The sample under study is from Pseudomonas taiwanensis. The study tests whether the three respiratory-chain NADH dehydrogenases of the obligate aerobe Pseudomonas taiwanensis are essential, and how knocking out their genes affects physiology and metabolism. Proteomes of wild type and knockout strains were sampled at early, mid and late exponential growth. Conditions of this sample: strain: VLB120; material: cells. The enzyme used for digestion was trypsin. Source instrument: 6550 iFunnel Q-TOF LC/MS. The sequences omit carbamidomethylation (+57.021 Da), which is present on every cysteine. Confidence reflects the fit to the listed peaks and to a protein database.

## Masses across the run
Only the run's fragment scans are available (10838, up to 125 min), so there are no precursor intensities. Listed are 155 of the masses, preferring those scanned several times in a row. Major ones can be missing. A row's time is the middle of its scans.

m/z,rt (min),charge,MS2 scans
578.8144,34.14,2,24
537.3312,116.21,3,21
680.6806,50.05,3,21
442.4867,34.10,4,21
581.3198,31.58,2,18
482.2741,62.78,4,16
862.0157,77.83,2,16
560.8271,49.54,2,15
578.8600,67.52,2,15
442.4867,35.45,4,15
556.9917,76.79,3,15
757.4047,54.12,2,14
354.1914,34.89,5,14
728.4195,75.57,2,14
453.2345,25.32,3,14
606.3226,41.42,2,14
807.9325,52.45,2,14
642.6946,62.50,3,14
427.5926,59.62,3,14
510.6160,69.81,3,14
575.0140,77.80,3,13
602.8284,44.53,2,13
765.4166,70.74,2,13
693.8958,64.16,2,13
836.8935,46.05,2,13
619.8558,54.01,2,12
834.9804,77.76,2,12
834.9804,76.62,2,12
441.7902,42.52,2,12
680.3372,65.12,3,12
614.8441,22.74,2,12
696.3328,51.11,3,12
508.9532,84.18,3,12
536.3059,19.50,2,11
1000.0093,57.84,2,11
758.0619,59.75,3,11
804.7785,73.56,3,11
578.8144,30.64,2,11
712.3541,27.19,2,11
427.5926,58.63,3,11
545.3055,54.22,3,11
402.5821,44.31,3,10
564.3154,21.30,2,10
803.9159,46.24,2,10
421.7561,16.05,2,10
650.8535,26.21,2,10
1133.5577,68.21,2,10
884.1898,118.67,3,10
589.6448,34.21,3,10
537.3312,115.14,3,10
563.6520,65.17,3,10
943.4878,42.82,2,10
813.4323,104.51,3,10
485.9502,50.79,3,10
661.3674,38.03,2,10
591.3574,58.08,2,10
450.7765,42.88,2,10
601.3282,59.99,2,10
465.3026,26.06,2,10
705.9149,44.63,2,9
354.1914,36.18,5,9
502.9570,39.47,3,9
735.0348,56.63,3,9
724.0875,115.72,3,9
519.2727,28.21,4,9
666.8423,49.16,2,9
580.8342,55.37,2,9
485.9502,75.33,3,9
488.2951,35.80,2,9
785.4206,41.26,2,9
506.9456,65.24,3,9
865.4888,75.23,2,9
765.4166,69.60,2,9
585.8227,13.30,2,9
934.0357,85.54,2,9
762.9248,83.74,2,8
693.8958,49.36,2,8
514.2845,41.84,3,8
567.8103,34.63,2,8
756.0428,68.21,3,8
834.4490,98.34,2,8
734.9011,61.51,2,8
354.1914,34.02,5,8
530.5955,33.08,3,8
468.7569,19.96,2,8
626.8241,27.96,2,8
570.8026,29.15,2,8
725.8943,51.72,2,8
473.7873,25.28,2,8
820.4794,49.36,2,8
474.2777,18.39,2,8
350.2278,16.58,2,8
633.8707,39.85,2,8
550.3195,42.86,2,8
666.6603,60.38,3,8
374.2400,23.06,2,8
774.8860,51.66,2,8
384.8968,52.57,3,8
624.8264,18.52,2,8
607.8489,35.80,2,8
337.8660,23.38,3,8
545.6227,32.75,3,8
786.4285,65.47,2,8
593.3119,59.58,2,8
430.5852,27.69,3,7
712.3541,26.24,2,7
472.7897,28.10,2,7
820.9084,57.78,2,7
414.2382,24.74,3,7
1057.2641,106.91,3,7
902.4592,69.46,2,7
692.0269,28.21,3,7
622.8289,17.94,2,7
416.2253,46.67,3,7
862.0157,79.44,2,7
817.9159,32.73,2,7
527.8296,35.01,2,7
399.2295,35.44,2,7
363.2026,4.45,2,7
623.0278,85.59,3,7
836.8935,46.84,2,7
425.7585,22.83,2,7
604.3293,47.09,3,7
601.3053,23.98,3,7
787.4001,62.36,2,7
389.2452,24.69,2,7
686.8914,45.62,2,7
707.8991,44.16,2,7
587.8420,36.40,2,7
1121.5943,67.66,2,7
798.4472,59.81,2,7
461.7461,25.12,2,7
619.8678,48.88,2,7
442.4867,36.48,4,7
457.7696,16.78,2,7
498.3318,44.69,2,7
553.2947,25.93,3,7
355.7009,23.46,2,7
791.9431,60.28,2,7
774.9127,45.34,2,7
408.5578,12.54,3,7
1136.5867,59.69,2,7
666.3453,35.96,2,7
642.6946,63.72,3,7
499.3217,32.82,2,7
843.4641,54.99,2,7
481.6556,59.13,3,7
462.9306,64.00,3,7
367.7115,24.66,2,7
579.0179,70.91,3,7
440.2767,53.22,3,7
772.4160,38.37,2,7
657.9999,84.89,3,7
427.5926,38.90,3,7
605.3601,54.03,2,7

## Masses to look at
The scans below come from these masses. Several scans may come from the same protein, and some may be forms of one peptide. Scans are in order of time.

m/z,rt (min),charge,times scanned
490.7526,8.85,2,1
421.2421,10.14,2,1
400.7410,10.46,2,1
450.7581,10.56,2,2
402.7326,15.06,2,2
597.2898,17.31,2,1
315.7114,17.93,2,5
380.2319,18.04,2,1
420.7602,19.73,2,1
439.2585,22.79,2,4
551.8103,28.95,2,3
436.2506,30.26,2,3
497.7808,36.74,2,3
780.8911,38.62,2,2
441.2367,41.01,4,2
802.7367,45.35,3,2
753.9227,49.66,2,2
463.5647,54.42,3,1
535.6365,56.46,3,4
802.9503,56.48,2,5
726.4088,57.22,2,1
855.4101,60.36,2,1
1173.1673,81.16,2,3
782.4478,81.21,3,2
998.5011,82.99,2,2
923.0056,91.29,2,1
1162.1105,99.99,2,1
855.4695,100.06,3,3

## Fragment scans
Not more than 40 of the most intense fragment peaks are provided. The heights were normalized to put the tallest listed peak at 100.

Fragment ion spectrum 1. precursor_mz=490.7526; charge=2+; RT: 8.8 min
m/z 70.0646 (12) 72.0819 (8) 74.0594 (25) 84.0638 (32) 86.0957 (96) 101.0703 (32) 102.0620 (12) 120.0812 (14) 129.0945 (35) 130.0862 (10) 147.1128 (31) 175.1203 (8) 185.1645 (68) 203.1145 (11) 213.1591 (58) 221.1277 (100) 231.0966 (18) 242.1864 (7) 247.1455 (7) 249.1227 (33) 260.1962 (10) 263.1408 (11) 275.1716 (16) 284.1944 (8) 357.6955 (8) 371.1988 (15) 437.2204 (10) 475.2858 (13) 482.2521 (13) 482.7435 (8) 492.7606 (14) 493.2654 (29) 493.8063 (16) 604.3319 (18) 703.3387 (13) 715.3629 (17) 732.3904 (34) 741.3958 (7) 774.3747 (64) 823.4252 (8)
Peak identities:
* 221.1277 = a2+
* 86.0957 = imm(L/I)
* 732.3904 = y6+
* 249.1227 = b2+
* 101.0703 = imm(Q)
* 147.1128 = y1+
* 74.0594 = a1+
* 604.3319 = y5+
* 715.3629 = y6-NH3+
* 275.1716 = y2+
* 120.0812 = imm(F)
* 475.2858 = y4+
* 130.0862 = y1-NH3+
* 357.6955 = y6-H2O++
Potential peptides:
* TFQESLQK	0.99
Protein: Carbamoyl phosphate synthase large chain (carB, A0A7L9GL10)

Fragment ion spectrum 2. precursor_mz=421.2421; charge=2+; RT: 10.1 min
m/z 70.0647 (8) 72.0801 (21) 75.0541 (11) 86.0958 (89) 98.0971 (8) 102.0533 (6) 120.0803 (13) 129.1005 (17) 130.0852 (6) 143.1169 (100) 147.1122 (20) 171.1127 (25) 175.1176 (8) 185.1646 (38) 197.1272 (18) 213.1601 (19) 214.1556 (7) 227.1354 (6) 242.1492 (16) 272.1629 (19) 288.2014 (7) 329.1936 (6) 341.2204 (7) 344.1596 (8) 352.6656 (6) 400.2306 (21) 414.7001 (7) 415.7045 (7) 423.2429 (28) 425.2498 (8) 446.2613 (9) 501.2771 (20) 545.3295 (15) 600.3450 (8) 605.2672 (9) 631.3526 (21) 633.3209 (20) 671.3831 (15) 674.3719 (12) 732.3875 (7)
Peak identities:
* 143.1169 = a2+
* 86.0958 = imm(L/I)
* 171.1127 = b2+
* 400.2306 = y4+
* 72.0801 = imm(V)
* 501.2771 = y5+
* 242.1492 = b3+
* 671.3831 = y7+
* 600.3450 = y6+
* 175.1176 = y1+
* 70.0647 = imm(P)
* 214.1556 = a3+
* 341.2204 = b4+
* 329.1936 = y3+
Potential peptides:
* GIAVTAPGR	0.90
Protein: PhzF family phenazine biosynthesis protein (HU747_17175, A0ABR6VA21)

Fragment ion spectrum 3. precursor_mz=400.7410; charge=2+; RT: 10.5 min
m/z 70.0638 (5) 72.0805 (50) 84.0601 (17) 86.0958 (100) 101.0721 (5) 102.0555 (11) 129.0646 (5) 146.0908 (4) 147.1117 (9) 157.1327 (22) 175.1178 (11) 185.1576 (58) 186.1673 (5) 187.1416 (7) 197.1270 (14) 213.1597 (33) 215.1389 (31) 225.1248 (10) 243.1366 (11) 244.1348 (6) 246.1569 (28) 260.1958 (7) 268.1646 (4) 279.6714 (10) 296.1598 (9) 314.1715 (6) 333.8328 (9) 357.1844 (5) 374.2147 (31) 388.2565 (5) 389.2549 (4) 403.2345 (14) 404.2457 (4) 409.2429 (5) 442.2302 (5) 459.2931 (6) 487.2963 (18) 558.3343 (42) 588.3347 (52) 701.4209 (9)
Peak identities:
* 86.0958 = imm(L/I)
* 588.3347 = y6+
* 72.0805 = imm(V)
* 213.1597 = b2+
* 102.0555 = imm(E)
* 147.1117 = y1+
* 701.4209 = y7+
* 260.1958 = y2+
* 459.2931 = y5+
* 388.2565 = y4+
Potential peptides:
* VIEAAGLK	0.90
Protein: Carbamoyl phosphate synthase large chain (carB, A0A7L9GL10)
Probable co-eluting peptide: ELALQAR/2 at m/z 400.73, with y1+ 175.1178, y2+ 246.1569, b3+ 314.1715, y3+ 374.2147, y4+ 487.2963, y5+ 558.3343

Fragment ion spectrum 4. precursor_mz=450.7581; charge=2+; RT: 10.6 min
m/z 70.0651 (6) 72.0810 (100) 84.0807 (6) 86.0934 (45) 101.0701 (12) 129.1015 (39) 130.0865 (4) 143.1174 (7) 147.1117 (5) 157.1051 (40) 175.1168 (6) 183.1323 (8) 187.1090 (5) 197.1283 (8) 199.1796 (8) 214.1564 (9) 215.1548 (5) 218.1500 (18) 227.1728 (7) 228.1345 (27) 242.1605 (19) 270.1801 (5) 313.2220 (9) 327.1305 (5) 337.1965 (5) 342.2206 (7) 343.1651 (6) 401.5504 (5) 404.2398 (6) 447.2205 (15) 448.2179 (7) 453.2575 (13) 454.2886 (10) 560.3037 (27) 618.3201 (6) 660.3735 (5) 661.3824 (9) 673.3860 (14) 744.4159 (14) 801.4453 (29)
Peak identities:
* 72.0810 = imm(V)
* 129.1015 = a2+
* 801.4453 = y8+
* 228.1345 = b3+
* 560.3037 = y5+
* 218.1500 = y2+
* 447.2205 = y4+
* 673.3860 = y6+
* 744.4159 = y7+
* 199.1796 = int LI-CO
* 227.1728 = int LI
* 84.0807 = imm(K-NH3)
* 147.1117 = y1+
* 337.1965 = y6++
* 130.0865 = y1-NH3+
Potential peptides:
* VGALINDAK	0.99
Protein: Phenylalanine--tRNA ligase alpha subunit (pheS, A0A7L9GAW8)

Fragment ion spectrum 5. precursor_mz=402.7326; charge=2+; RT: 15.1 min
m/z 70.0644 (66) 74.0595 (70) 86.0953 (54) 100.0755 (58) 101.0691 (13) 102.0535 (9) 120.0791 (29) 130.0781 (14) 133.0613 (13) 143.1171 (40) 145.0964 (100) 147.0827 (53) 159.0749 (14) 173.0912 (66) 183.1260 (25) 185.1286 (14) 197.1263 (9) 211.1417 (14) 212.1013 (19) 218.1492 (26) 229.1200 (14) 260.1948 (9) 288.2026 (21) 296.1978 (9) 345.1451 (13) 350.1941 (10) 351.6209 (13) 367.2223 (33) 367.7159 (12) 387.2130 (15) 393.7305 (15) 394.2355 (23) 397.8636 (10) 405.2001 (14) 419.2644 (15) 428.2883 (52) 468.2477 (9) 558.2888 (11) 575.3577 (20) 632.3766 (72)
Peak identities:
* 145.0964 = a2+
* 632.3766 = y6+
* 74.0595 = imm(T)
* 70.0644 = imm(P)
* 173.0912 = b2+
* 86.0953 = imm(L/I)
* 428.2883 = y4+
* 367.2223 = y7++
* 120.0791 = imm(F)
* 218.1492 = y2+
* 575.3577 = y5+
* 212.1013 = b3-H2O+
* 393.7305 = p-H2O++
* 185.1286 = int IA
* 159.0749 = int TG
Potential peptides:
* ATGFPIAK	0.75
Protein: Carbamoyl phosphate synthase large chain (carB, A0A7L9GL10), if the peptide is right

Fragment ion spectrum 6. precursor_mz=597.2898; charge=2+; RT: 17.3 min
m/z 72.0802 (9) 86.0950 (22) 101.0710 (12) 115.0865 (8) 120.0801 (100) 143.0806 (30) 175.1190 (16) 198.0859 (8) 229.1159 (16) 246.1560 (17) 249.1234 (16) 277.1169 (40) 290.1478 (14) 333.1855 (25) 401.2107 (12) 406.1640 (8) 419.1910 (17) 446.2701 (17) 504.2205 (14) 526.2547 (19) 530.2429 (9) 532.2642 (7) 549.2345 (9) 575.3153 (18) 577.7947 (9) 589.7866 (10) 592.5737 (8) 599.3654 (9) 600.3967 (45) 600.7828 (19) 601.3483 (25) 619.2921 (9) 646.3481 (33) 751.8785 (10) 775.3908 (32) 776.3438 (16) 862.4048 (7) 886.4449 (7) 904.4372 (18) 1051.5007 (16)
Peak identities:
* 120.0801 = imm(F)
* 277.1169 = int FE
* 646.3481 = y6+
* 775.3908 = y7+
* 143.0806 = b2+
* 333.1855 = y3+
* 86.0950 = imm(L/I)
* 526.2547 = y9++
* 575.3153 = y5+
* 904.4372 = y8+
* 446.2701 = y4+
* 246.1560 = y2+
* 419.1910 = b4+
* 1051.5007 = y9+
* 175.1190 = y1+
* 249.1234 = int FE-CO
* 290.1478 = b3+
* 115.0865 = a2+
Potential peptides:
* AAFEEAELSAR	0.99
Protein: Phenylalanine--tRNA ligase alpha subunit (pheS, A0A7L9GAW8)

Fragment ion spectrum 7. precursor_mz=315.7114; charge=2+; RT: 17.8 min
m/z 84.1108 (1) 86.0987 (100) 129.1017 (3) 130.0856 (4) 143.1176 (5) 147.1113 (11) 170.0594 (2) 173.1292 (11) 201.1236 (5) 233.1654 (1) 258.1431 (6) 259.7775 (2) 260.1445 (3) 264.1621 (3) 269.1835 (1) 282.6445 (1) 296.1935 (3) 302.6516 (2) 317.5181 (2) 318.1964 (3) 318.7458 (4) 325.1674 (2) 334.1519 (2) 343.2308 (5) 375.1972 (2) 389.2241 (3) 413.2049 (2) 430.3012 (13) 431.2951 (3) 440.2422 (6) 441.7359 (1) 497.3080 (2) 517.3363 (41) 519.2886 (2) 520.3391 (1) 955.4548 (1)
Peak identities: -
Potential peptides: no peptide assigned

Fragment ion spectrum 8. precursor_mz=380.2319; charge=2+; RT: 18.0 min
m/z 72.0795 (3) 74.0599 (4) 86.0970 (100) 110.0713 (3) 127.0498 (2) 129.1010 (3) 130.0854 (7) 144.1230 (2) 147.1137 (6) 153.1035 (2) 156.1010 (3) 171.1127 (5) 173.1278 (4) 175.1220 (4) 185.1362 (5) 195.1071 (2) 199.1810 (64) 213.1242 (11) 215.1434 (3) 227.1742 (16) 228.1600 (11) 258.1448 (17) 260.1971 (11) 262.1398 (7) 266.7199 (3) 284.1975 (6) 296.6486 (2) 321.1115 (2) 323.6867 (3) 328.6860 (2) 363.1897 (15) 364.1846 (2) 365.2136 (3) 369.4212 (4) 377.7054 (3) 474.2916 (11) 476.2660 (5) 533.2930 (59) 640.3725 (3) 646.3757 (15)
Peak identities:
* 86.0970 = imm(L/I)
* 199.1810 = a2+
* 533.2930 = y5+
* 258.1448 = y5-H2O++
* 227.1742 = b2+
* 646.3757 = y6+
* 363.1897 = y3+
* 262.1398 = y2+
* 130.0854 = y1-NH3+
* 147.1137 = y1+
* 284.1975 = b3+
* 171.1127 = int LG
* 476.2660 = y4+
* 74.0599 = imm(T)
* 129.1010 = y1-H2O+
* 323.6867 = y6++
Potential peptides:
* LLGITDK	0.99
Protein: Carbamoyl phosphate synthase large chain (carB, A0A7L9GL10)

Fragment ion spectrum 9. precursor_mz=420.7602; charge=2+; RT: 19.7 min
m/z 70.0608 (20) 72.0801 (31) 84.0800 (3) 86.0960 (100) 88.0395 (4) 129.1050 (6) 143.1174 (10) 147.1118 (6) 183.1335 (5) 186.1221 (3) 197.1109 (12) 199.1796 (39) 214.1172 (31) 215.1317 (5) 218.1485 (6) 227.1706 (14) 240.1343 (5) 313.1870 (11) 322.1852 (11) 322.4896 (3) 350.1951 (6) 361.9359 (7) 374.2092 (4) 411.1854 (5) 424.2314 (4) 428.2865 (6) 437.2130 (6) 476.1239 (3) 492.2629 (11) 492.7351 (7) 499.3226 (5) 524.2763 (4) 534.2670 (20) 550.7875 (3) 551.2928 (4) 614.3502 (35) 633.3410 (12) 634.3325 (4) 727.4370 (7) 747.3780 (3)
Peak identities:
* 86.0960 = imm(L/I)
* 199.1796 = a2+
* 614.3502 = y6+
* 727.4370 = y7+
* 428.2865 = y4+
* 218.1485 = y2+
* 147.1118 = y1+
* 499.3226 = y5+
* 88.0395 = imm(D)
* 84.0800 = imm(K-NH3)
Potential peptides:
* LLDAPLAK	0.99
Protein: Porphobilinogen deaminase (hemC, A0A7L9GIX2)

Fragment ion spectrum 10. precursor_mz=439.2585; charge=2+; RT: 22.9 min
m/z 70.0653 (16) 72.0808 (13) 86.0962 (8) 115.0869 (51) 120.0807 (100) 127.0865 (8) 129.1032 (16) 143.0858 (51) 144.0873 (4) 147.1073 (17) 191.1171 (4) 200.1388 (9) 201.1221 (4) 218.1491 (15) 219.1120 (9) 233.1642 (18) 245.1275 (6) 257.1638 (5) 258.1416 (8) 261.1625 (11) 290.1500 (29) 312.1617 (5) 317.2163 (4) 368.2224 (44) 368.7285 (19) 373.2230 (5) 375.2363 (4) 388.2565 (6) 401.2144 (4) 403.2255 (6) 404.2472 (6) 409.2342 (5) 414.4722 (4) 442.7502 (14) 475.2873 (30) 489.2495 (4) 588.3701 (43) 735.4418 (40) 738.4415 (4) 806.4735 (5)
Peak identities:
* 120.0807 = imm(F)
* 115.0869 = a2+
* 368.2224 = y7++
* 588.3701 = y6+
* 735.4418 = y7+
* 475.2873 = y5+
* 290.1500 = b3+
* 129.1032 = y1-H2O+
* 218.1491 = y2+
* 72.0808 = imm(V)
* 219.1120 = int AF
* 200.1388 = y2-H2O+
* 86.0962 = imm(L/I)
* 388.2565 = y4+
* 806.4735 = y8+
* 317.2163 = y3+
* 191.1171 = int AF-CO
* 201.1221 = y2-NH3+
Potential peptides:
* AAFLSAVAK	0.99
Protein: Aconitate hydratase B (acnB, A0ABR6V843)

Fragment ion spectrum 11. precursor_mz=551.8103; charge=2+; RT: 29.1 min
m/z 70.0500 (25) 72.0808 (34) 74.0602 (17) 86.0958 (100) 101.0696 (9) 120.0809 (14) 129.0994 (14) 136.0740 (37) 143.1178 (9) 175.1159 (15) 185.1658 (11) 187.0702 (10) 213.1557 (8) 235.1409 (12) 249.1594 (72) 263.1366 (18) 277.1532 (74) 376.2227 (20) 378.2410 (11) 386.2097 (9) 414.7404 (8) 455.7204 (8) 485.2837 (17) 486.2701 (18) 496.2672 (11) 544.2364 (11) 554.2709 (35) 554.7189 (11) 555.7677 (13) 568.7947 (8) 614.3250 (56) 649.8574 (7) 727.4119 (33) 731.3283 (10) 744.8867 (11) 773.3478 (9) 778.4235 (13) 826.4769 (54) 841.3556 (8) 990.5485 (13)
Peak identities:
* 86.0958 = imm(L/I)
* 277.1532 = b2+
* 249.1594 = a2+
* 614.3250 = y5+
* 826.4769 = y7+
* 136.0740 = imm(Y)
* 72.0808 = imm(V)
* 727.4119 = y6+
* 376.2227 = b3+
* 263.1366 = int YV
* 486.2701 = y8-H2O++
* 485.2837 = y4+
* 175.1159 = y1+
* 386.2097 = y3+
Potential peptides:
* IYVIEVNPR	0.99
Protein: Carbamoyl phosphate synthase large chain (carB, A0A7L9GL10)

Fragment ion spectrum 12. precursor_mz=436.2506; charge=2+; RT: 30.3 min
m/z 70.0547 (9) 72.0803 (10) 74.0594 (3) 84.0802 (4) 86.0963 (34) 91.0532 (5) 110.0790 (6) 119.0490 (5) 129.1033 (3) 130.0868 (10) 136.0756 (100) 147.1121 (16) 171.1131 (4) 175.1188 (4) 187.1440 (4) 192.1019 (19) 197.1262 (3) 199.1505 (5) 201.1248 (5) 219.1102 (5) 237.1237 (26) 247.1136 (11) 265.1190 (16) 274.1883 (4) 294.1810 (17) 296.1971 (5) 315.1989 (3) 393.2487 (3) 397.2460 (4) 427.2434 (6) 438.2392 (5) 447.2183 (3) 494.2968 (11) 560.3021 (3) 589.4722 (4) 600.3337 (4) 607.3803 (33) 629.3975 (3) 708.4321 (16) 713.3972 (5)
Peak identities:
* 136.0756 = imm(Y)
* 86.0963 = imm(L/I)
* 607.3803 = y5+
* 237.1237 = a2+
* 294.1810 = y2+
* 265.1190 = b2+
* 708.4321 = y6+
* 147.1121 = y1+
* 494.2968 = y4+
* 130.0868 = y1-NH3+
* 72.0803 = imm(V)
* 427.2434 = p-H2O++
* 201.1248 = int TV
* 84.0802 = imm(K-NH3)
* 74.0594 = imm(T)
* 393.2487 = y3+
* 129.1033 = y1-H2O+
* 560.3021 = b5-H2O+
Potential peptides:
* YTLTVFK	0.90
Protein: Aconitate hydratase B (acnB, A0ABR6V843)

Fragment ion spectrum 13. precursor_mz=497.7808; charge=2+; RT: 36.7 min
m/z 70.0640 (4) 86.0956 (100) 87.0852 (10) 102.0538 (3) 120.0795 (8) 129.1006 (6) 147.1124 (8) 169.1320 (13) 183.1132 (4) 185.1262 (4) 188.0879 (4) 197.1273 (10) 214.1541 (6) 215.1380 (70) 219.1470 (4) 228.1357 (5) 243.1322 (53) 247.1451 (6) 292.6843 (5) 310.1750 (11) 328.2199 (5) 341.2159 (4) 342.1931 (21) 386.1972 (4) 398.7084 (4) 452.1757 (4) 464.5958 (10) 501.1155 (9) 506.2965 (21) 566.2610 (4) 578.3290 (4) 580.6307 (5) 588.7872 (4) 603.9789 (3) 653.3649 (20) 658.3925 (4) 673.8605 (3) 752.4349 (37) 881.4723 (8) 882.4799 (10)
Peak identities:
* 86.0956 = imm(L/I)
* 215.1380 = a2+
* 243.1322 = b2+
* 752.4349 = y6+
* 506.2965 = y4+
* 653.3649 = y5+
* 169.1320 = int PV-CO
* 310.1750 = y2+
* 197.1273 = int PV
* 147.1124 = y1+
* 120.0795 = imm(F)
* 881.4723 = y7+
* 129.1006 = y1-H2O+
* 247.1451 = int VF
* 70.0640 = imm(P)
* 219.1470 = int VF-CO
* 102.0538 = imm(E)
Potential peptides:
* LEVFPVYK	0.99
Protein: Carbamoyl phosphate synthase large chain (carB, A0A7L9GL10)

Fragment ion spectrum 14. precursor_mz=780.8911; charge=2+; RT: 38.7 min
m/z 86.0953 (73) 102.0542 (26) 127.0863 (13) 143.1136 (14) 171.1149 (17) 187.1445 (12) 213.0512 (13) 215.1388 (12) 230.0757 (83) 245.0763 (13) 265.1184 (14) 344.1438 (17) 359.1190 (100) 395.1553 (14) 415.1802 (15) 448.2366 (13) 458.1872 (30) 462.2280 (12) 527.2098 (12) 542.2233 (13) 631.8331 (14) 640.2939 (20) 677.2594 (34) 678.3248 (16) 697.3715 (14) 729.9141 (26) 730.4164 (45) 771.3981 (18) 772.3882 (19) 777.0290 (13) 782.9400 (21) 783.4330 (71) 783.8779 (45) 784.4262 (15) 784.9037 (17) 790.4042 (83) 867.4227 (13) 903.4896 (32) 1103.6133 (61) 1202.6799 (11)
Peak identities:
* 359.1190 = b3+
* 230.0757 = b2+
* 790.4042 = y7+
* 86.0953 = imm(L/I)
* 1103.6133 = y10+
* 903.4896 = y8+
* 458.1872 = b4+
* 102.0542 = imm(E)
* 640.2939 = b6-H2O+
* 772.3882 = p-NH3++
* 771.3981 = b7+
* 344.1438 = int DEV
* 213.0512 = b2-NH3+
* 245.0763 = int DE
* 462.2280 = y4+
* 527.2098 = b5-H2O+
* 1202.6799 = y11+
Potential peptides:
* NDEVSLIINTTEGR	0.90
Protein: Carbamoyl phosphate synthase large chain (carB, A0A7L9GL10)

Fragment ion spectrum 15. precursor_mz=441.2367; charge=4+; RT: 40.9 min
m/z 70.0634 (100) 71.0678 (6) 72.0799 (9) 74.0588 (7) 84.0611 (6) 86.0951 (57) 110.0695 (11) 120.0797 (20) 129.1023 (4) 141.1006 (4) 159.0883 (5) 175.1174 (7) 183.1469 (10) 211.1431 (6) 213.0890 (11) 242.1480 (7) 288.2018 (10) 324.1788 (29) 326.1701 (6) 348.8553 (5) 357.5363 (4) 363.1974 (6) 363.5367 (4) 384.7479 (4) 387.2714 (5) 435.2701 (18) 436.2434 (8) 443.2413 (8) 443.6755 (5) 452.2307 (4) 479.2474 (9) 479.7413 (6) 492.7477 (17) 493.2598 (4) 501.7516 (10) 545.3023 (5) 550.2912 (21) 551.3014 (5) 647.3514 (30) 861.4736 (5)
Peak identities:
* 70.0634 = imm(P)
* 86.0951 = imm(L/I)
* 647.3514 = y5+
* 324.1788 = y5++
* 550.2912 = y4+
* 120.0797 = imm(F)
* 435.2701 = y3+
* 492.7477 = b9-H2O++
* 110.0695 = imm(H)
* 501.7516 = b9++
* 288.2018 = y2+
* 183.1469 = a2+
* 72.0799 = imm(V)
* 74.0588 = imm(T)
* 175.1174 = y1+
* 211.1431 = b2+
* 71.0678 = imm(P) M+1
* 326.1701 = b3+
* 861.4736 = y7+
Potential peptides:
* PIDVTTHHTLPDFIR	0.99
Protein: Aconitate hydratase B (acnB, A0ABR6V843)

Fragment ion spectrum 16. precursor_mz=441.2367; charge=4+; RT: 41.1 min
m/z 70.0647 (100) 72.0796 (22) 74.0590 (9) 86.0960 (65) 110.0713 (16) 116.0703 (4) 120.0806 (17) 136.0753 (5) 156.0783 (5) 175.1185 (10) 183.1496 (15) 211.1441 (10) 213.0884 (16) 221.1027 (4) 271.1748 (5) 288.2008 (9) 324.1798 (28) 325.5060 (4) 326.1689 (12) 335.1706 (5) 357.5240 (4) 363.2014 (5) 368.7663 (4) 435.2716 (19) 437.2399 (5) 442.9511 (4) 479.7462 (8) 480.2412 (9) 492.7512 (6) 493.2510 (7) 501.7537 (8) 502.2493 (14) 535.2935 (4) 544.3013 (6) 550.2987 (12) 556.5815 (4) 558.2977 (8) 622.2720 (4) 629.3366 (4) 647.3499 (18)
Same precursor as scan 15 and at about the same time. The peaks in common include that scan's b3+, b9++, y1+, y2+, y3+, y4+, y5+ and y5++.
Peak identities:
* 70.0647 = imm(P)
* 86.0960 = imm(L/I)
* 324.1798 = y5++
* 72.0796 = imm(V)
* 435.2716 = y3+
* 647.3499 = y5+
* 120.0806 = imm(F)
* 213.0884 = int PD
* 110.0713 = imm(H)
* 183.1496 = a2+
* 550.2987 = y4+
* 326.1689 = b3+
* 175.1185 = y1+
* 211.1441 = b2+
* 288.2008 = y2+
* 74.0590 = imm(T)
* 501.7537 = b9++
* 558.2977 = b10++
* 493.2510 = b9-H2O++ M+1
* 492.7512 = b9-H2O++
* 271.1748 = y2-NH3+
* 629.3366 = y5-H2O+
Potential peptides:
* PIDVTTHHTLPDFIR	0.99
Protein: Aconitate hydratase B (acnB, A0ABR6V843)

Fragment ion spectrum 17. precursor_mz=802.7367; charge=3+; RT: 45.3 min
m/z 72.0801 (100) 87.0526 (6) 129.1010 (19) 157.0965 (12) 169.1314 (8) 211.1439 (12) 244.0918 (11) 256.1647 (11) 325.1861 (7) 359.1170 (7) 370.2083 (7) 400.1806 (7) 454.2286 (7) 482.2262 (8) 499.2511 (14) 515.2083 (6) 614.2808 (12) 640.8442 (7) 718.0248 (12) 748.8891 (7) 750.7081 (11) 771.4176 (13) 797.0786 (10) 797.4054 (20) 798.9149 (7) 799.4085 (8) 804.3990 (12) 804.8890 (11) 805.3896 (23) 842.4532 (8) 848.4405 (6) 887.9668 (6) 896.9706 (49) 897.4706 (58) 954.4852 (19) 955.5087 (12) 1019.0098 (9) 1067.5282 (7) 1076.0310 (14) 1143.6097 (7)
Peak identities:
* 72.0801 = imm(V)
* 897.4706 = y17++ M+1
* 896.9706 = y17++
* 954.4852 = y18++
* 129.1010 = a2+
* 499.2511 = b5+
* 1076.0310 = y20++
* 771.4176 = y6+
* 614.2808 = b6+
* 157.0965 = b2+
* 211.1439 = int PL
* 244.0918 = int NE
* 750.7081 = y21+++
* 256.1647 = b3+
* 797.0786 = p-NH3+++
* 1019.0098 = y19++
* 482.2262 = b5-NH3+
* 842.4532 = y7+
* 1067.5282 = y20-NH3++
* 359.1170 = int NED
* 370.2083 = b4+
* 1143.6097 = y10+
* 798.9149 = y15++
* 640.8442 = y11++
* 400.1806 = int GVNE
* 848.4405 = y16++
* 887.9668 = y17-H2O++
Potential peptides:
* VGVNEDPVTGSAHTSLAPLWAER	0.99
Protein: PhzF family phenazine biosynthesis protein (HU747_17175, A0ABR6VA21)

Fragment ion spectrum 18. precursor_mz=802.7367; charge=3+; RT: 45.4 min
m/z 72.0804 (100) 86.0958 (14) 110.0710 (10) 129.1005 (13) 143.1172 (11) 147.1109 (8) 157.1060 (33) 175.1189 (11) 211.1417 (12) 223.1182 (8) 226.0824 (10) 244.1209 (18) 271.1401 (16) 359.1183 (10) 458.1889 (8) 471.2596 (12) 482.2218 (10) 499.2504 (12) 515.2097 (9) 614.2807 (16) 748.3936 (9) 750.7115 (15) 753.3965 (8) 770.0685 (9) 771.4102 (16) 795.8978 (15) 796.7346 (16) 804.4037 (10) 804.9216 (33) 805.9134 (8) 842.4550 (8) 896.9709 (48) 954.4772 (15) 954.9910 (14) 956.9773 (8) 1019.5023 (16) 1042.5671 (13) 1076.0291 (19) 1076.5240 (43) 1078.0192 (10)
Same precursor as scan 17 and at about the same time. Shared peaks include that scan's b5+, b6+, y6+, y7+, y17++, y18++, y20++ and y21+++.
Peak identities:
* 72.0804 = imm(V)
* 896.9709 = y17++
* 1076.5240 = y20++ M+1
* 1076.0291 = y20++
* 771.4102 = y6+
* 614.2807 = b6+
* 271.1401 = int GVN
* 796.7346 = p-H2O+++
* 750.7115 = y21+++
* 954.4772 = y18++
* 86.0958 = imm(L/I)
* 129.1005 = a2+
* 1042.5671 = y9+
* 499.2504 = b5+
* 471.2596 = a5+
* 175.1189 = y1+
* 359.1183 = int NED
* 110.0710 = imm(H)
* 482.2218 = b5-NH3+
* 748.3936 = y14++
* 458.1889 = int VNED
* 842.4550 = y7+
* 753.3965 = y6-H2O+
Potential peptides:
* VGVNEDPVTGSAHTSLAPLWAER	0.90
Protein: PhzF family phenazine biosynthesis protein (HU747_17175, A0ABR6VA21)

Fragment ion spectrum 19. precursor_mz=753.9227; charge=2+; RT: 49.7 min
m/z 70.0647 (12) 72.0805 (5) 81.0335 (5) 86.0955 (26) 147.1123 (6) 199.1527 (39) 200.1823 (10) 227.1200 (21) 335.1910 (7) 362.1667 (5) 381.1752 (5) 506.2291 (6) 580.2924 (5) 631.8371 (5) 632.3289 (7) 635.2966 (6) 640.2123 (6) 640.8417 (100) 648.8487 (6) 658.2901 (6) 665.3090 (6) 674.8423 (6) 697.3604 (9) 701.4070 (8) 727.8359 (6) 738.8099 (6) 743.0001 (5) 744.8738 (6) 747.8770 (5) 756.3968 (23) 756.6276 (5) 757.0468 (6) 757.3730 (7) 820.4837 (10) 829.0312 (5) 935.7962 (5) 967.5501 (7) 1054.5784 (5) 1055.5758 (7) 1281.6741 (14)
Peak identities:
* 640.8417 = y12++
* 86.0955 = imm(L/I)
* 70.0647 = imm(P)
* 820.4837 = y8+
* 701.4070 = y7-H2O+
* 632.3289 = y12-NH3++
* 967.5501 = y9+
* 335.1910 = y3+
* 147.1123 = y1+
* 1054.5784 = y10+
* 631.8371 = y12-H2O++
Potential peptides:
* LLPESFTGTLITSK	0.90
Protein: OprD family porin (HU747_16035, A0ABR6VAB4)

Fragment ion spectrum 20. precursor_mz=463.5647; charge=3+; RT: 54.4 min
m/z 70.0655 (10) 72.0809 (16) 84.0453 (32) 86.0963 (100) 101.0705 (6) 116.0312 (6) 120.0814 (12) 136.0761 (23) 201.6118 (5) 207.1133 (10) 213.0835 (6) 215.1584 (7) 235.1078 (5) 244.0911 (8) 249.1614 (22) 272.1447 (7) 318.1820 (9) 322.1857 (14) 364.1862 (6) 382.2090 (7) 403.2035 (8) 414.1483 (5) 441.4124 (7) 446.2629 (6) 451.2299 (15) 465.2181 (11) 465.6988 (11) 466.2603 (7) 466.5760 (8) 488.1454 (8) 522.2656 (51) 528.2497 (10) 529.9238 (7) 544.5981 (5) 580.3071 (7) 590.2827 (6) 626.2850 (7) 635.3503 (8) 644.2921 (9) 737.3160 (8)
Peak identities:
* 86.0963 = imm(L/I)
* 522.2656 = y4+
* 84.0453 = imm(E-H2O)
* 136.0761 = imm(Y)
* 249.1614 = a2+
* 451.2299 = y3+
* 322.1857 = y2+
* 120.0814 = imm(F)
* 207.1133 = int SF-CO
* 318.1820 = y5++
* 635.3503 = y5+
* 244.0911 = int DQ
* 737.3160 = b6-NH3+
* 382.2090 = y6++
* 626.2850 = b5+
* 101.0705 = imm(Q)
* 364.1862 = b3+
* 235.1078 = int SF
Potential peptides:
* YLSFDQIAEFR	0.99
Protein: Aconitate hydratase B (acnB, A0ABR6V843)

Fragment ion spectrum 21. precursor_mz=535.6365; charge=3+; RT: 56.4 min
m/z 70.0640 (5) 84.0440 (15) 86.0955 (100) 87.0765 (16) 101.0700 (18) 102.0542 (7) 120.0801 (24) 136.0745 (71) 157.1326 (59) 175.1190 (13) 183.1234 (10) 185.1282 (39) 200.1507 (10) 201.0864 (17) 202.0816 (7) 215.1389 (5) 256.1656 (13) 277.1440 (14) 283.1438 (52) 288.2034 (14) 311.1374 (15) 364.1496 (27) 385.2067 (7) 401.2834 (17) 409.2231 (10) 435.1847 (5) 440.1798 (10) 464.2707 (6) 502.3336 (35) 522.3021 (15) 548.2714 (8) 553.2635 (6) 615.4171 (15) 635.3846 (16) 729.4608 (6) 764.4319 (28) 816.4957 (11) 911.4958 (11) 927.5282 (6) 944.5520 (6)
Peak identities:
* 86.0955 = imm(L/I)
* 136.0745 = imm(Y)
* 157.1326 = a2+
* 185.1282 = b2+
* 502.3336 = y4+
* 364.1496 = int AEY
* 101.0700 = imm(Q)
* 401.2834 = y3+
* 201.0864 = int AE
* 615.4171 = y5+
* 84.0440 = imm(E-H2O)
* 288.2034 = y2+
* 256.1656 = b3+
* 175.1190 = y1+
* 816.4957 = y7+
* 548.2714 = b5+
* 385.2067 = b4+
* 202.0816 = int SN
* 102.0542 = imm(E)
* 927.5282 = y8-NH3+
* 729.4608 = y6+
* 464.2707 = y8-NH3++
* 944.5520 = y8+
* 215.1389 = int IT
Potential peptides:
* AIAEYLQSNITLLR	0.99
Protein: Aconitate hydratase B (acnB, A0ABR6V843)

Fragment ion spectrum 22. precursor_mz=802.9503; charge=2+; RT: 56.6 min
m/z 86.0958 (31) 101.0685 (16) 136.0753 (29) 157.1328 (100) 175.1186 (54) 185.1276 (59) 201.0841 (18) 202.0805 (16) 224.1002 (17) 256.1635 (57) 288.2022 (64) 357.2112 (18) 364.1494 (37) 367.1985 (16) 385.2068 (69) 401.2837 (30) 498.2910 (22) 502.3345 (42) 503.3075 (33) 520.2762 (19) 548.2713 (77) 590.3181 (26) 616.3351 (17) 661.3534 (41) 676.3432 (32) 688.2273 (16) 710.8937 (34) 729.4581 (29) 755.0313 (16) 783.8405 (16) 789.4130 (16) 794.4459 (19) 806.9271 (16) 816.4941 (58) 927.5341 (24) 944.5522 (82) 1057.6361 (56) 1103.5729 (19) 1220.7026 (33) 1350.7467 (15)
Same neutral mass as scan 21, at another charge and at about the same time. Shared peaks include that scan's b5+, y1+, y2+, y3+, y4+, y6+, y7+ and y8+.
Peak identities:
* 157.1328 = a2+
* 944.5522 = y8+
* 548.2713 = b5+
* 385.2068 = b4+
* 288.2022 = y2+
* 185.1276 = b2+
* 816.4941 = y7+
* 256.1635 = b3+
* 1057.6361 = y9+
* 175.1186 = y1+
* 502.3345 = y4+
* 661.3534 = b6+
* 364.1494 = int AEY
* 710.8937 = y12++
* 1220.7026 = y10+
* 86.0958 = imm(L/I)
* 401.2837 = y3+
* 136.0753 = imm(Y)
* 729.4581 = y6+
* 927.5341 = y8-NH3+
* 794.4459 = p-NH3++
* 1103.5729 = b10+
* 520.2762 = a5+
* 357.2112 = a4+
* 789.4130 = b7+
* 202.0805 = int SN
* 367.1985 = b4-H2O+
Potential peptides:
* AIAEYLQSNITLLR	0.99
Protein: Aconitate hydratase B (acnB, A0ABR6V843)

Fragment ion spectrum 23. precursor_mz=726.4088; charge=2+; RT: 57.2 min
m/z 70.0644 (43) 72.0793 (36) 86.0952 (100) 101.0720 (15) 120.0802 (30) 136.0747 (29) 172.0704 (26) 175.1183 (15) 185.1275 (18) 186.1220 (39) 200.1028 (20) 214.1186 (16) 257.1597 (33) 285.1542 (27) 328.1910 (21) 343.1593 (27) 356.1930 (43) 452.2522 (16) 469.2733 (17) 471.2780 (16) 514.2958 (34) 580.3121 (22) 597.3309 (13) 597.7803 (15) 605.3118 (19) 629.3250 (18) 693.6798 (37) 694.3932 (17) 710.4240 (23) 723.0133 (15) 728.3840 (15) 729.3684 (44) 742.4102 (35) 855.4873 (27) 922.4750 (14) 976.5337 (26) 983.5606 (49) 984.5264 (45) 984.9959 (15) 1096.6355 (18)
Peak identities:
* 86.0952 = imm(L/I)
* 983.5606 = y8+
* 70.0644 = imm(P)
* 356.1930 = b4+
* 742.4102 = y6+
* 514.2958 = y4+
* 257.1597 = a3+
* 855.4873 = y7+
* 285.1542 = b3+
* 172.0704 = b2+
* 710.4240 = b7+
* 580.3121 = b6-NH3+
* 629.3250 = y5+
* 185.1275 = int LA
* 1096.6355 = y9+
* 469.2733 = b5+
* 452.2522 = b5-NH3+
* 101.0720 = imm(Q)
* 175.1183 = y1+
* 597.3309 = b6+
Potential peptides:
* GNLALQIIDPIER	0.99
Protein: Flagellar motor switch protein FliM (fliM, A0A7L9GFE6)

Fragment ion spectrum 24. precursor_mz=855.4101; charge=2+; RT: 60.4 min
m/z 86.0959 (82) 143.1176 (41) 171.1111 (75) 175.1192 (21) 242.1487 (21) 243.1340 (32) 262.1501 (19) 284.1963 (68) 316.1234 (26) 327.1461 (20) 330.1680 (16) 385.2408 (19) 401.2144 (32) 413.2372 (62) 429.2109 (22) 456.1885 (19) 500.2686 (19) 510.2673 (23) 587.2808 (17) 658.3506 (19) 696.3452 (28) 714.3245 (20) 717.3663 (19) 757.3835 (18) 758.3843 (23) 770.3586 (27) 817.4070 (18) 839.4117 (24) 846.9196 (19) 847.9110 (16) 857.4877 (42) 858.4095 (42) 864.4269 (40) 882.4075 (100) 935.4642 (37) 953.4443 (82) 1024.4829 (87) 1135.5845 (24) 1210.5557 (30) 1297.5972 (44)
Peak identities:
* 882.4075 = y7+
* 1024.4829 = y9+
* 86.0959 = imm(L/I)
* 953.4443 = y8+
* 171.1111 = b2+
* 284.1963 = b3+
* 413.2372 = b4+
* 1297.5972 = y11+
* 143.1176 = a2+
* 243.1340 = int LE
* 1210.5557 = y10+
* 696.3452 = y5+
* 770.3586 = y13++
* 510.2673 = y4+
* 175.1192 = y1+
* 262.1501 = y2+
* 500.2686 = b5+
* 385.2408 = a4+
* 757.3835 = b7+
Potential peptides:
* AVLESWAAGEWFTSR	0.99
Protein: Aconitate hydratase B (acnB, A0ABR6V843)

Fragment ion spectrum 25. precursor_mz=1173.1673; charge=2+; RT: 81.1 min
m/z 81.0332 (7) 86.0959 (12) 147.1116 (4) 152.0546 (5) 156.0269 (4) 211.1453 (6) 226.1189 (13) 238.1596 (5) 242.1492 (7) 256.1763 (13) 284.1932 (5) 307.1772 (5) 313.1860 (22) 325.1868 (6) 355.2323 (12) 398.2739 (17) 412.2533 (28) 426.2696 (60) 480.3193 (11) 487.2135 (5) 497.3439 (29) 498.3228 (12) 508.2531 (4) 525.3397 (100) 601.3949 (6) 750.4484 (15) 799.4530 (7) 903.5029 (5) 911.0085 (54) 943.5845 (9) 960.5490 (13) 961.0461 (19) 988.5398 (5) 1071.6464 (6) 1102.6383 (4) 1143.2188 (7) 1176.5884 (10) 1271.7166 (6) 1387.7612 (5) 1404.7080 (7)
Peak identities:
* 525.3397 = b6+
* 426.2696 = b5+
* 911.0085 = y17++
* 497.3439 = a6+
* 313.1860 = b4+
* 961.0461 = y18++ M+1
* 398.2739 = a5+
* 750.4484 = b8+
* 960.5490 = y18++
* 226.1189 = int PQ
* 355.2323 = int ALGI
* 86.0959 = imm(L/I)
* 943.5845 = y9+
* 242.1492 = int ALG
* 1071.6464 = y10+
* 1271.7166 = y12+
* 601.3949 = y5+
* 325.1868 = int VPQ
* 211.1453 = int PL
* 238.1596 = b3-H2O+
* 147.1116 = y1+
Potential peptides:
* AALGIVPQPLNAEQTAGLVELLK	0.90
Protein: Aconitate hydratase B (acnB, A0ABR6V843)

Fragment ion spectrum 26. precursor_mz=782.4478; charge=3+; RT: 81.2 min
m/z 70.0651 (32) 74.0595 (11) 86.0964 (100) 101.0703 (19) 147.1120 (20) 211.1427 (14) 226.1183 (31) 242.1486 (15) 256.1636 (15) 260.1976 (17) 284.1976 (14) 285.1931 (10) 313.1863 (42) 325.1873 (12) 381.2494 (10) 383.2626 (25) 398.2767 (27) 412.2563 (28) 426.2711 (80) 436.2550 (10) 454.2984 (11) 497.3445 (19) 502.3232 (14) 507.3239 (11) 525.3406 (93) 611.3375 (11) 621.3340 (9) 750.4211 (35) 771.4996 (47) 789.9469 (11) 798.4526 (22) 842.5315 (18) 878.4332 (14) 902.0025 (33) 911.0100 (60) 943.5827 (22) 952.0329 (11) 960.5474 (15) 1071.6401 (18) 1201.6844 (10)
The same neutral mass as scan 25, at another charge and at about the same time. Recurring here: that scan's b4+, b5+, b6+, y1+, y9+, y10+, y17++ and y18++.
Peak identities:
* 86.0964 = imm(L/I)
* 525.3406 = b6+
* 426.2711 = b5+
* 911.0100 = y17++
* 771.4996 = y7+
* 313.1863 = b4+
* 902.0025 = y17-H2O++
* 70.0651 = imm(P)
* 226.1183 = int PQ
* 398.2767 = a5+
* 383.2626 = int LGIV
* 798.4526 = y15++
* 943.5827 = y9+
* 147.1120 = y1+
* 497.3445 = a6+
* 101.0703 = imm(Q)
* 842.5315 = y8+
* 1071.6401 = y10+
* 260.1976 = y2+
* 242.1486 = int ALG
* 960.5474 = y18++
* 256.1636 = b3+
* 502.3232 = y4+
* 284.1976 = int LGI
* 211.1427 = int PL
* 325.1873 = int VPQ
* 789.9469 = y15-NH3++
* 507.3239 = b6-H2O+
* 74.0595 = y1++
* 952.0329 = y18-NH3++
* 436.2550 = int PQPL
* 285.1931 = a4+
* 621.3340 = int PQPLNA
Potential peptides:
* AALGIVPQPLNAEQTAGLVELLK	0.99
Protein: Aconitate hydratase B (acnB, A0ABR6V843)

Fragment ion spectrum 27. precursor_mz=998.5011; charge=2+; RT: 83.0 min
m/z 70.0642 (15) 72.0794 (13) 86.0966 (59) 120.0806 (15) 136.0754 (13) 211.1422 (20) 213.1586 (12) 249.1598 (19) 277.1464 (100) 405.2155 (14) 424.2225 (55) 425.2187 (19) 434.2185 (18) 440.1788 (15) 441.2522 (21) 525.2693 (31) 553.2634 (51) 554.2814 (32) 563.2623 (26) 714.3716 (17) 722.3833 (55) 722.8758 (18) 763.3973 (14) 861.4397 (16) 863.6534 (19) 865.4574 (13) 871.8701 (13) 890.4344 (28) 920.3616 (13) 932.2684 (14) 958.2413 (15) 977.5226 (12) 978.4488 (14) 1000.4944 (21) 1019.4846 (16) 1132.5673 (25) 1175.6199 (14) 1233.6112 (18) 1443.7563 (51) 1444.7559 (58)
Peak identities:
* 86.0966 = imm(L/I)
* 1444.7559 = y12+ M+1
* 722.3833 = y12++
* 424.2225 = b3+
* 1443.7563 = y12+
* 553.2634 = b4+
* 525.2693 = a4+
* 890.4344 = y7+
* 563.2623 = y4+
* 1132.5673 = y9+
* 211.1422 = int PL
* 249.1598 = a2+
* 434.2185 = y3+
* 1233.6112 = y10+
* 1019.4846 = y8+
* 120.0806 = imm(F)
* 440.1788 = int YFE
* 70.0642 = imm(P)
* 763.3973 = b6+
* 72.0794 = imm(V)
* 136.0754 = imm(Y)
* 213.1586 = int VL
* 977.5226 = b8+
Potential peptides:
* LYFEPLTLEDVLEVCR	0.99
Protein: Carbamoyl phosphate synthase large chain (carB, A0A7L9GL10)

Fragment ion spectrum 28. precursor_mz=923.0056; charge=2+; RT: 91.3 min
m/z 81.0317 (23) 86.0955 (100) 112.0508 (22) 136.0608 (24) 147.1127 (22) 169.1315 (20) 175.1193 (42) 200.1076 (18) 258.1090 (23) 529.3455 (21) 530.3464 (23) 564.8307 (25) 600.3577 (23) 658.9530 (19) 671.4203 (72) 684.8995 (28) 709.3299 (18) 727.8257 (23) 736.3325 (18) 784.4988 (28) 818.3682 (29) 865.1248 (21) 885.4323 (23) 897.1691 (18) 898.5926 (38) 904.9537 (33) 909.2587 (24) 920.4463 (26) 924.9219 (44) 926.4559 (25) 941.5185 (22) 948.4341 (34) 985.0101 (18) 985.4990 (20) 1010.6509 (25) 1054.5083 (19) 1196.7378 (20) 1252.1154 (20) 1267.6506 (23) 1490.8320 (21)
Peak identities:
* 86.0955 = imm(L/I)
* 671.4203 = y7+
* 175.1193 = y1+
* 948.4341 = b9+
* 784.4988 = y8+
* 258.1090 = int AGE
* 529.3455 = y5+
* 1196.7378 = y12+
Potential peptides:
* LDAGEYDAIILAAAGLIR	0.90
Protein: Porphobilinogen deaminase (hemC, A0A7L9GIX2)

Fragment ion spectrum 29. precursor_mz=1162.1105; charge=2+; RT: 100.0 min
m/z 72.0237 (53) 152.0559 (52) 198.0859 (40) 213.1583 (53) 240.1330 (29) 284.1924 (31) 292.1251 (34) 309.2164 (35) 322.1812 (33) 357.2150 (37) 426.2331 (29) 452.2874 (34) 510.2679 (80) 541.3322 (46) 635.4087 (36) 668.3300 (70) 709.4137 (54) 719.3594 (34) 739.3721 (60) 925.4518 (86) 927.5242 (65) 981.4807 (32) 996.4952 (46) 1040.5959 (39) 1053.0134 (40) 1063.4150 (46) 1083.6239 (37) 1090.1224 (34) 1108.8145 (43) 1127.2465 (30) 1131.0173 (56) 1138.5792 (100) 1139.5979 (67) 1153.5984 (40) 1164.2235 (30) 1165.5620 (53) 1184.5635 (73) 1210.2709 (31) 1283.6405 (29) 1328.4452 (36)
Peak identities:
* 925.4518 = y8+
* 510.2679 = y4+
* 1184.5635 = y11+
* 668.3300 = y6+
* 927.5242 = b10+
* 739.3721 = y7+
* 709.4137 = b8-H2O+
* 213.1583 = b2+
* 541.3322 = b6+
* 996.4952 = y9+
* 1153.5984 = p-NH3++
* 1040.5959 = b11+
* 357.2150 = int GLSV
* 322.1812 = y2+
* 284.1924 = b3+
* 1283.6405 = y12+
Potential peptides:
* VLASGLSVAELVSTAWASASTFR	0.99
Protein: Catalase-peroxidase (katG, A0ABR6V440)

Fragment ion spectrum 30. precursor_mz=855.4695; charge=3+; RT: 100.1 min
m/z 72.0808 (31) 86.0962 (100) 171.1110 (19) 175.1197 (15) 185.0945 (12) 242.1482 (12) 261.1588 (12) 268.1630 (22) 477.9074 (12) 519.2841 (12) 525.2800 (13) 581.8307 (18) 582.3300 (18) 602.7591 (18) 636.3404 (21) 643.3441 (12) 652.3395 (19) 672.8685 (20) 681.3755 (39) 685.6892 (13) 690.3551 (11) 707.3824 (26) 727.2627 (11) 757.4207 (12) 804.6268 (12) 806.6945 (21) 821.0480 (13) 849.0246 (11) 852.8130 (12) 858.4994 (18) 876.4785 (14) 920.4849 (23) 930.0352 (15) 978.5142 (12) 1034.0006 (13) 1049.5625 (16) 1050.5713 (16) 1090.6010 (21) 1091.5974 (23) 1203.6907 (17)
Peak identities:
* 86.0962 = imm(L/I)
* 72.0808 = imm(V)
* 707.3824 = y6+
* 1091.5974 = y10+ M+1
* 920.4849 = y8+
* 268.1630 = int PVA
* 1090.6010 = y10+
* 636.3404 = y5+
* 1203.6907 = y11+
* 1050.5713 = b11+ M+1
* 1049.5625 = b11+
* 175.1197 = y1+
* 242.1482 = int AGL
* 690.3551 = y6-NH3+
Potential peptides:
* QPVAVDTPAGLLQALGLNVAGQLYR	0.90
Protein: PhzF family phenazine biosynthesis protein (HU747_17175, A0ABR6VA21)

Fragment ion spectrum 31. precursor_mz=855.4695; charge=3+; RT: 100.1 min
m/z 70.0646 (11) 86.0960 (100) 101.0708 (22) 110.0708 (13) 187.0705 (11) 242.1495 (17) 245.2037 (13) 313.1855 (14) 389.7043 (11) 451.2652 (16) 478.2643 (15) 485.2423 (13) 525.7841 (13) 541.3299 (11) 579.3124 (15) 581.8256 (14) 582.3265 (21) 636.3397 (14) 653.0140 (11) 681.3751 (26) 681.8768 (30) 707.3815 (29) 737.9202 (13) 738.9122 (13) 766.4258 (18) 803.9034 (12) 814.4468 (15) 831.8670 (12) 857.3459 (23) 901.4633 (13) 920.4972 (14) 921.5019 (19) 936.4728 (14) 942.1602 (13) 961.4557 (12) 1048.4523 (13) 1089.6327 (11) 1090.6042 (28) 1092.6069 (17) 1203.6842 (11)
Same precursor as scan 30 and at about the same time. The peaks in common include that scan's y5+, y6+, y8+, y10+ and y11+.
Peak identities:
* 86.0960 = imm(L/I)
* 707.3815 = y6+
* 1090.6042 = y10+
* 101.0708 = a1+
* 242.1495 = int AGL
* 451.2652 = y3+
* 478.2643 = b5-NH3+
* 636.3397 = y5+
* 920.4972 = y8+
* 936.4728 = b10+
* 313.1855 = int LQA
* 1203.6842 = y11+
* 70.0646 = imm(P)
Potential peptides:
* QPVAVDTPAGLLQALGLNVAGQLYR	0.90
Protein: PhzF family phenazine biosynthesis protein (HU747_17175, A0ABR6VA21)

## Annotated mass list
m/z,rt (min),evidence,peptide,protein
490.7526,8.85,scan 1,TFQESLQK,carB
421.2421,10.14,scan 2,GIAVTAPGR,PhzF family phenazine biosynthesis protein (A0ABR6VA21)
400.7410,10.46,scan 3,VIEAAGLK,carB
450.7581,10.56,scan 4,VGALINDAK,pheS
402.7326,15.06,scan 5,ATGFPIAK (uncertain),"carB, if the peptide is right"
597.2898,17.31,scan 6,AAFEEAELSAR,pheS
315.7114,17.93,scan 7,no label,-
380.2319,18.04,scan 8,LLGITDK,carB
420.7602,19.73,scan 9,LLDAPLAK,hemC
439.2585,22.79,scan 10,AAFLSAVAK,acnB
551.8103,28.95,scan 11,IYVIEVNPR,carB
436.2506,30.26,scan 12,YTLTVFK,acnB
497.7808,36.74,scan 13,LEVFPVYK,carB
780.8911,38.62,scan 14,NDEVSLIINTTEGR,carB
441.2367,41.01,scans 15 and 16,PIDVTTHHTLPDFIR,acnB
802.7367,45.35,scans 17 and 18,VGVNEDPVTGSAHTSLAPLWAER,PhzF family phenazine biosynthesis protein (A0ABR6VA21)
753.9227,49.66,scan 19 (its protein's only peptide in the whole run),LLPESFTGTLITSK,OprD family porin (A0ABR6VAB4) (rests on one peptide)
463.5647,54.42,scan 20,YLSFDQIAEFR,acnB
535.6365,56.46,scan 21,AIAEYLQSNITLLR,acnB
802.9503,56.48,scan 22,AIAEYLQSNITLLR,acnB
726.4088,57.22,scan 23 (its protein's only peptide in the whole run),GNLALQIIDPIER,fliM (rests on one peptide)
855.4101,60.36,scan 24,AVLESWAAGEWFTSR,acnB
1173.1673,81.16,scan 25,AALGIVPQPLNAEQTAGLVELLK,acnB
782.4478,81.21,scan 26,AALGIVPQPLNAEQTAGLVELLK,acnB
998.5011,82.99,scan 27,LYFEPLTLEDVLEVCR,carB
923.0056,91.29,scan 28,LDAGEYDAIILAAAGLIR,hemC
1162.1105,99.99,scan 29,VLASGLSVAELVSTAWASASTFR,katG
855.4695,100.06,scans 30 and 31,QPVAVDTPAGLLQALGLNVAGQLYR,PhzF family phenazine biosynthesis protein (A0ABR6VA21)

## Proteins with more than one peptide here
- Scans 1, 3, 8, 11, 13, 14 and 27: 7 peptides of Carbamoyl phosphate synthase large chain (carB, A0A7L9GL10). These scans cover residues 390-397, 505-511, 520-527, 615-630, 836-844, 979-986 and 1006-1019 of its 1073 residues. Scan 5 may belong here too.
- Scans 2, 17, 18, 30 and 31: 3 peptides of PhzF family phenazine biosynthesis protein (HU747_17175, A0ABR6VA21). These scans cover residues 120-144, 175-183 and 196-218 of its 262 residues.
- Scans 4 and 6: 2 peptides of Phenylalanine--tRNA ligase alpha subunit (pheS, A0A7L9GAW8). These scans cover residues 56-64 and 76-86 of its 338 residues.
- Scans 9 and 28: 2 peptides of Porphobilinogen deaminase (hemC, A0A7L9GIX2). These scans cover residues 48-55 and 159-176 of its 313 residues.
- Scans 10, 12, 15, 16, 20, 21, 22, 24, 25 and 26: 7 peptides of Aconitate hydratase B (acnB, A0ABR6V843). These scans cover residues 13-35, 65-73, 145-159, 166-172, 454-468, 618-631 and 846-856 of its 869 residues.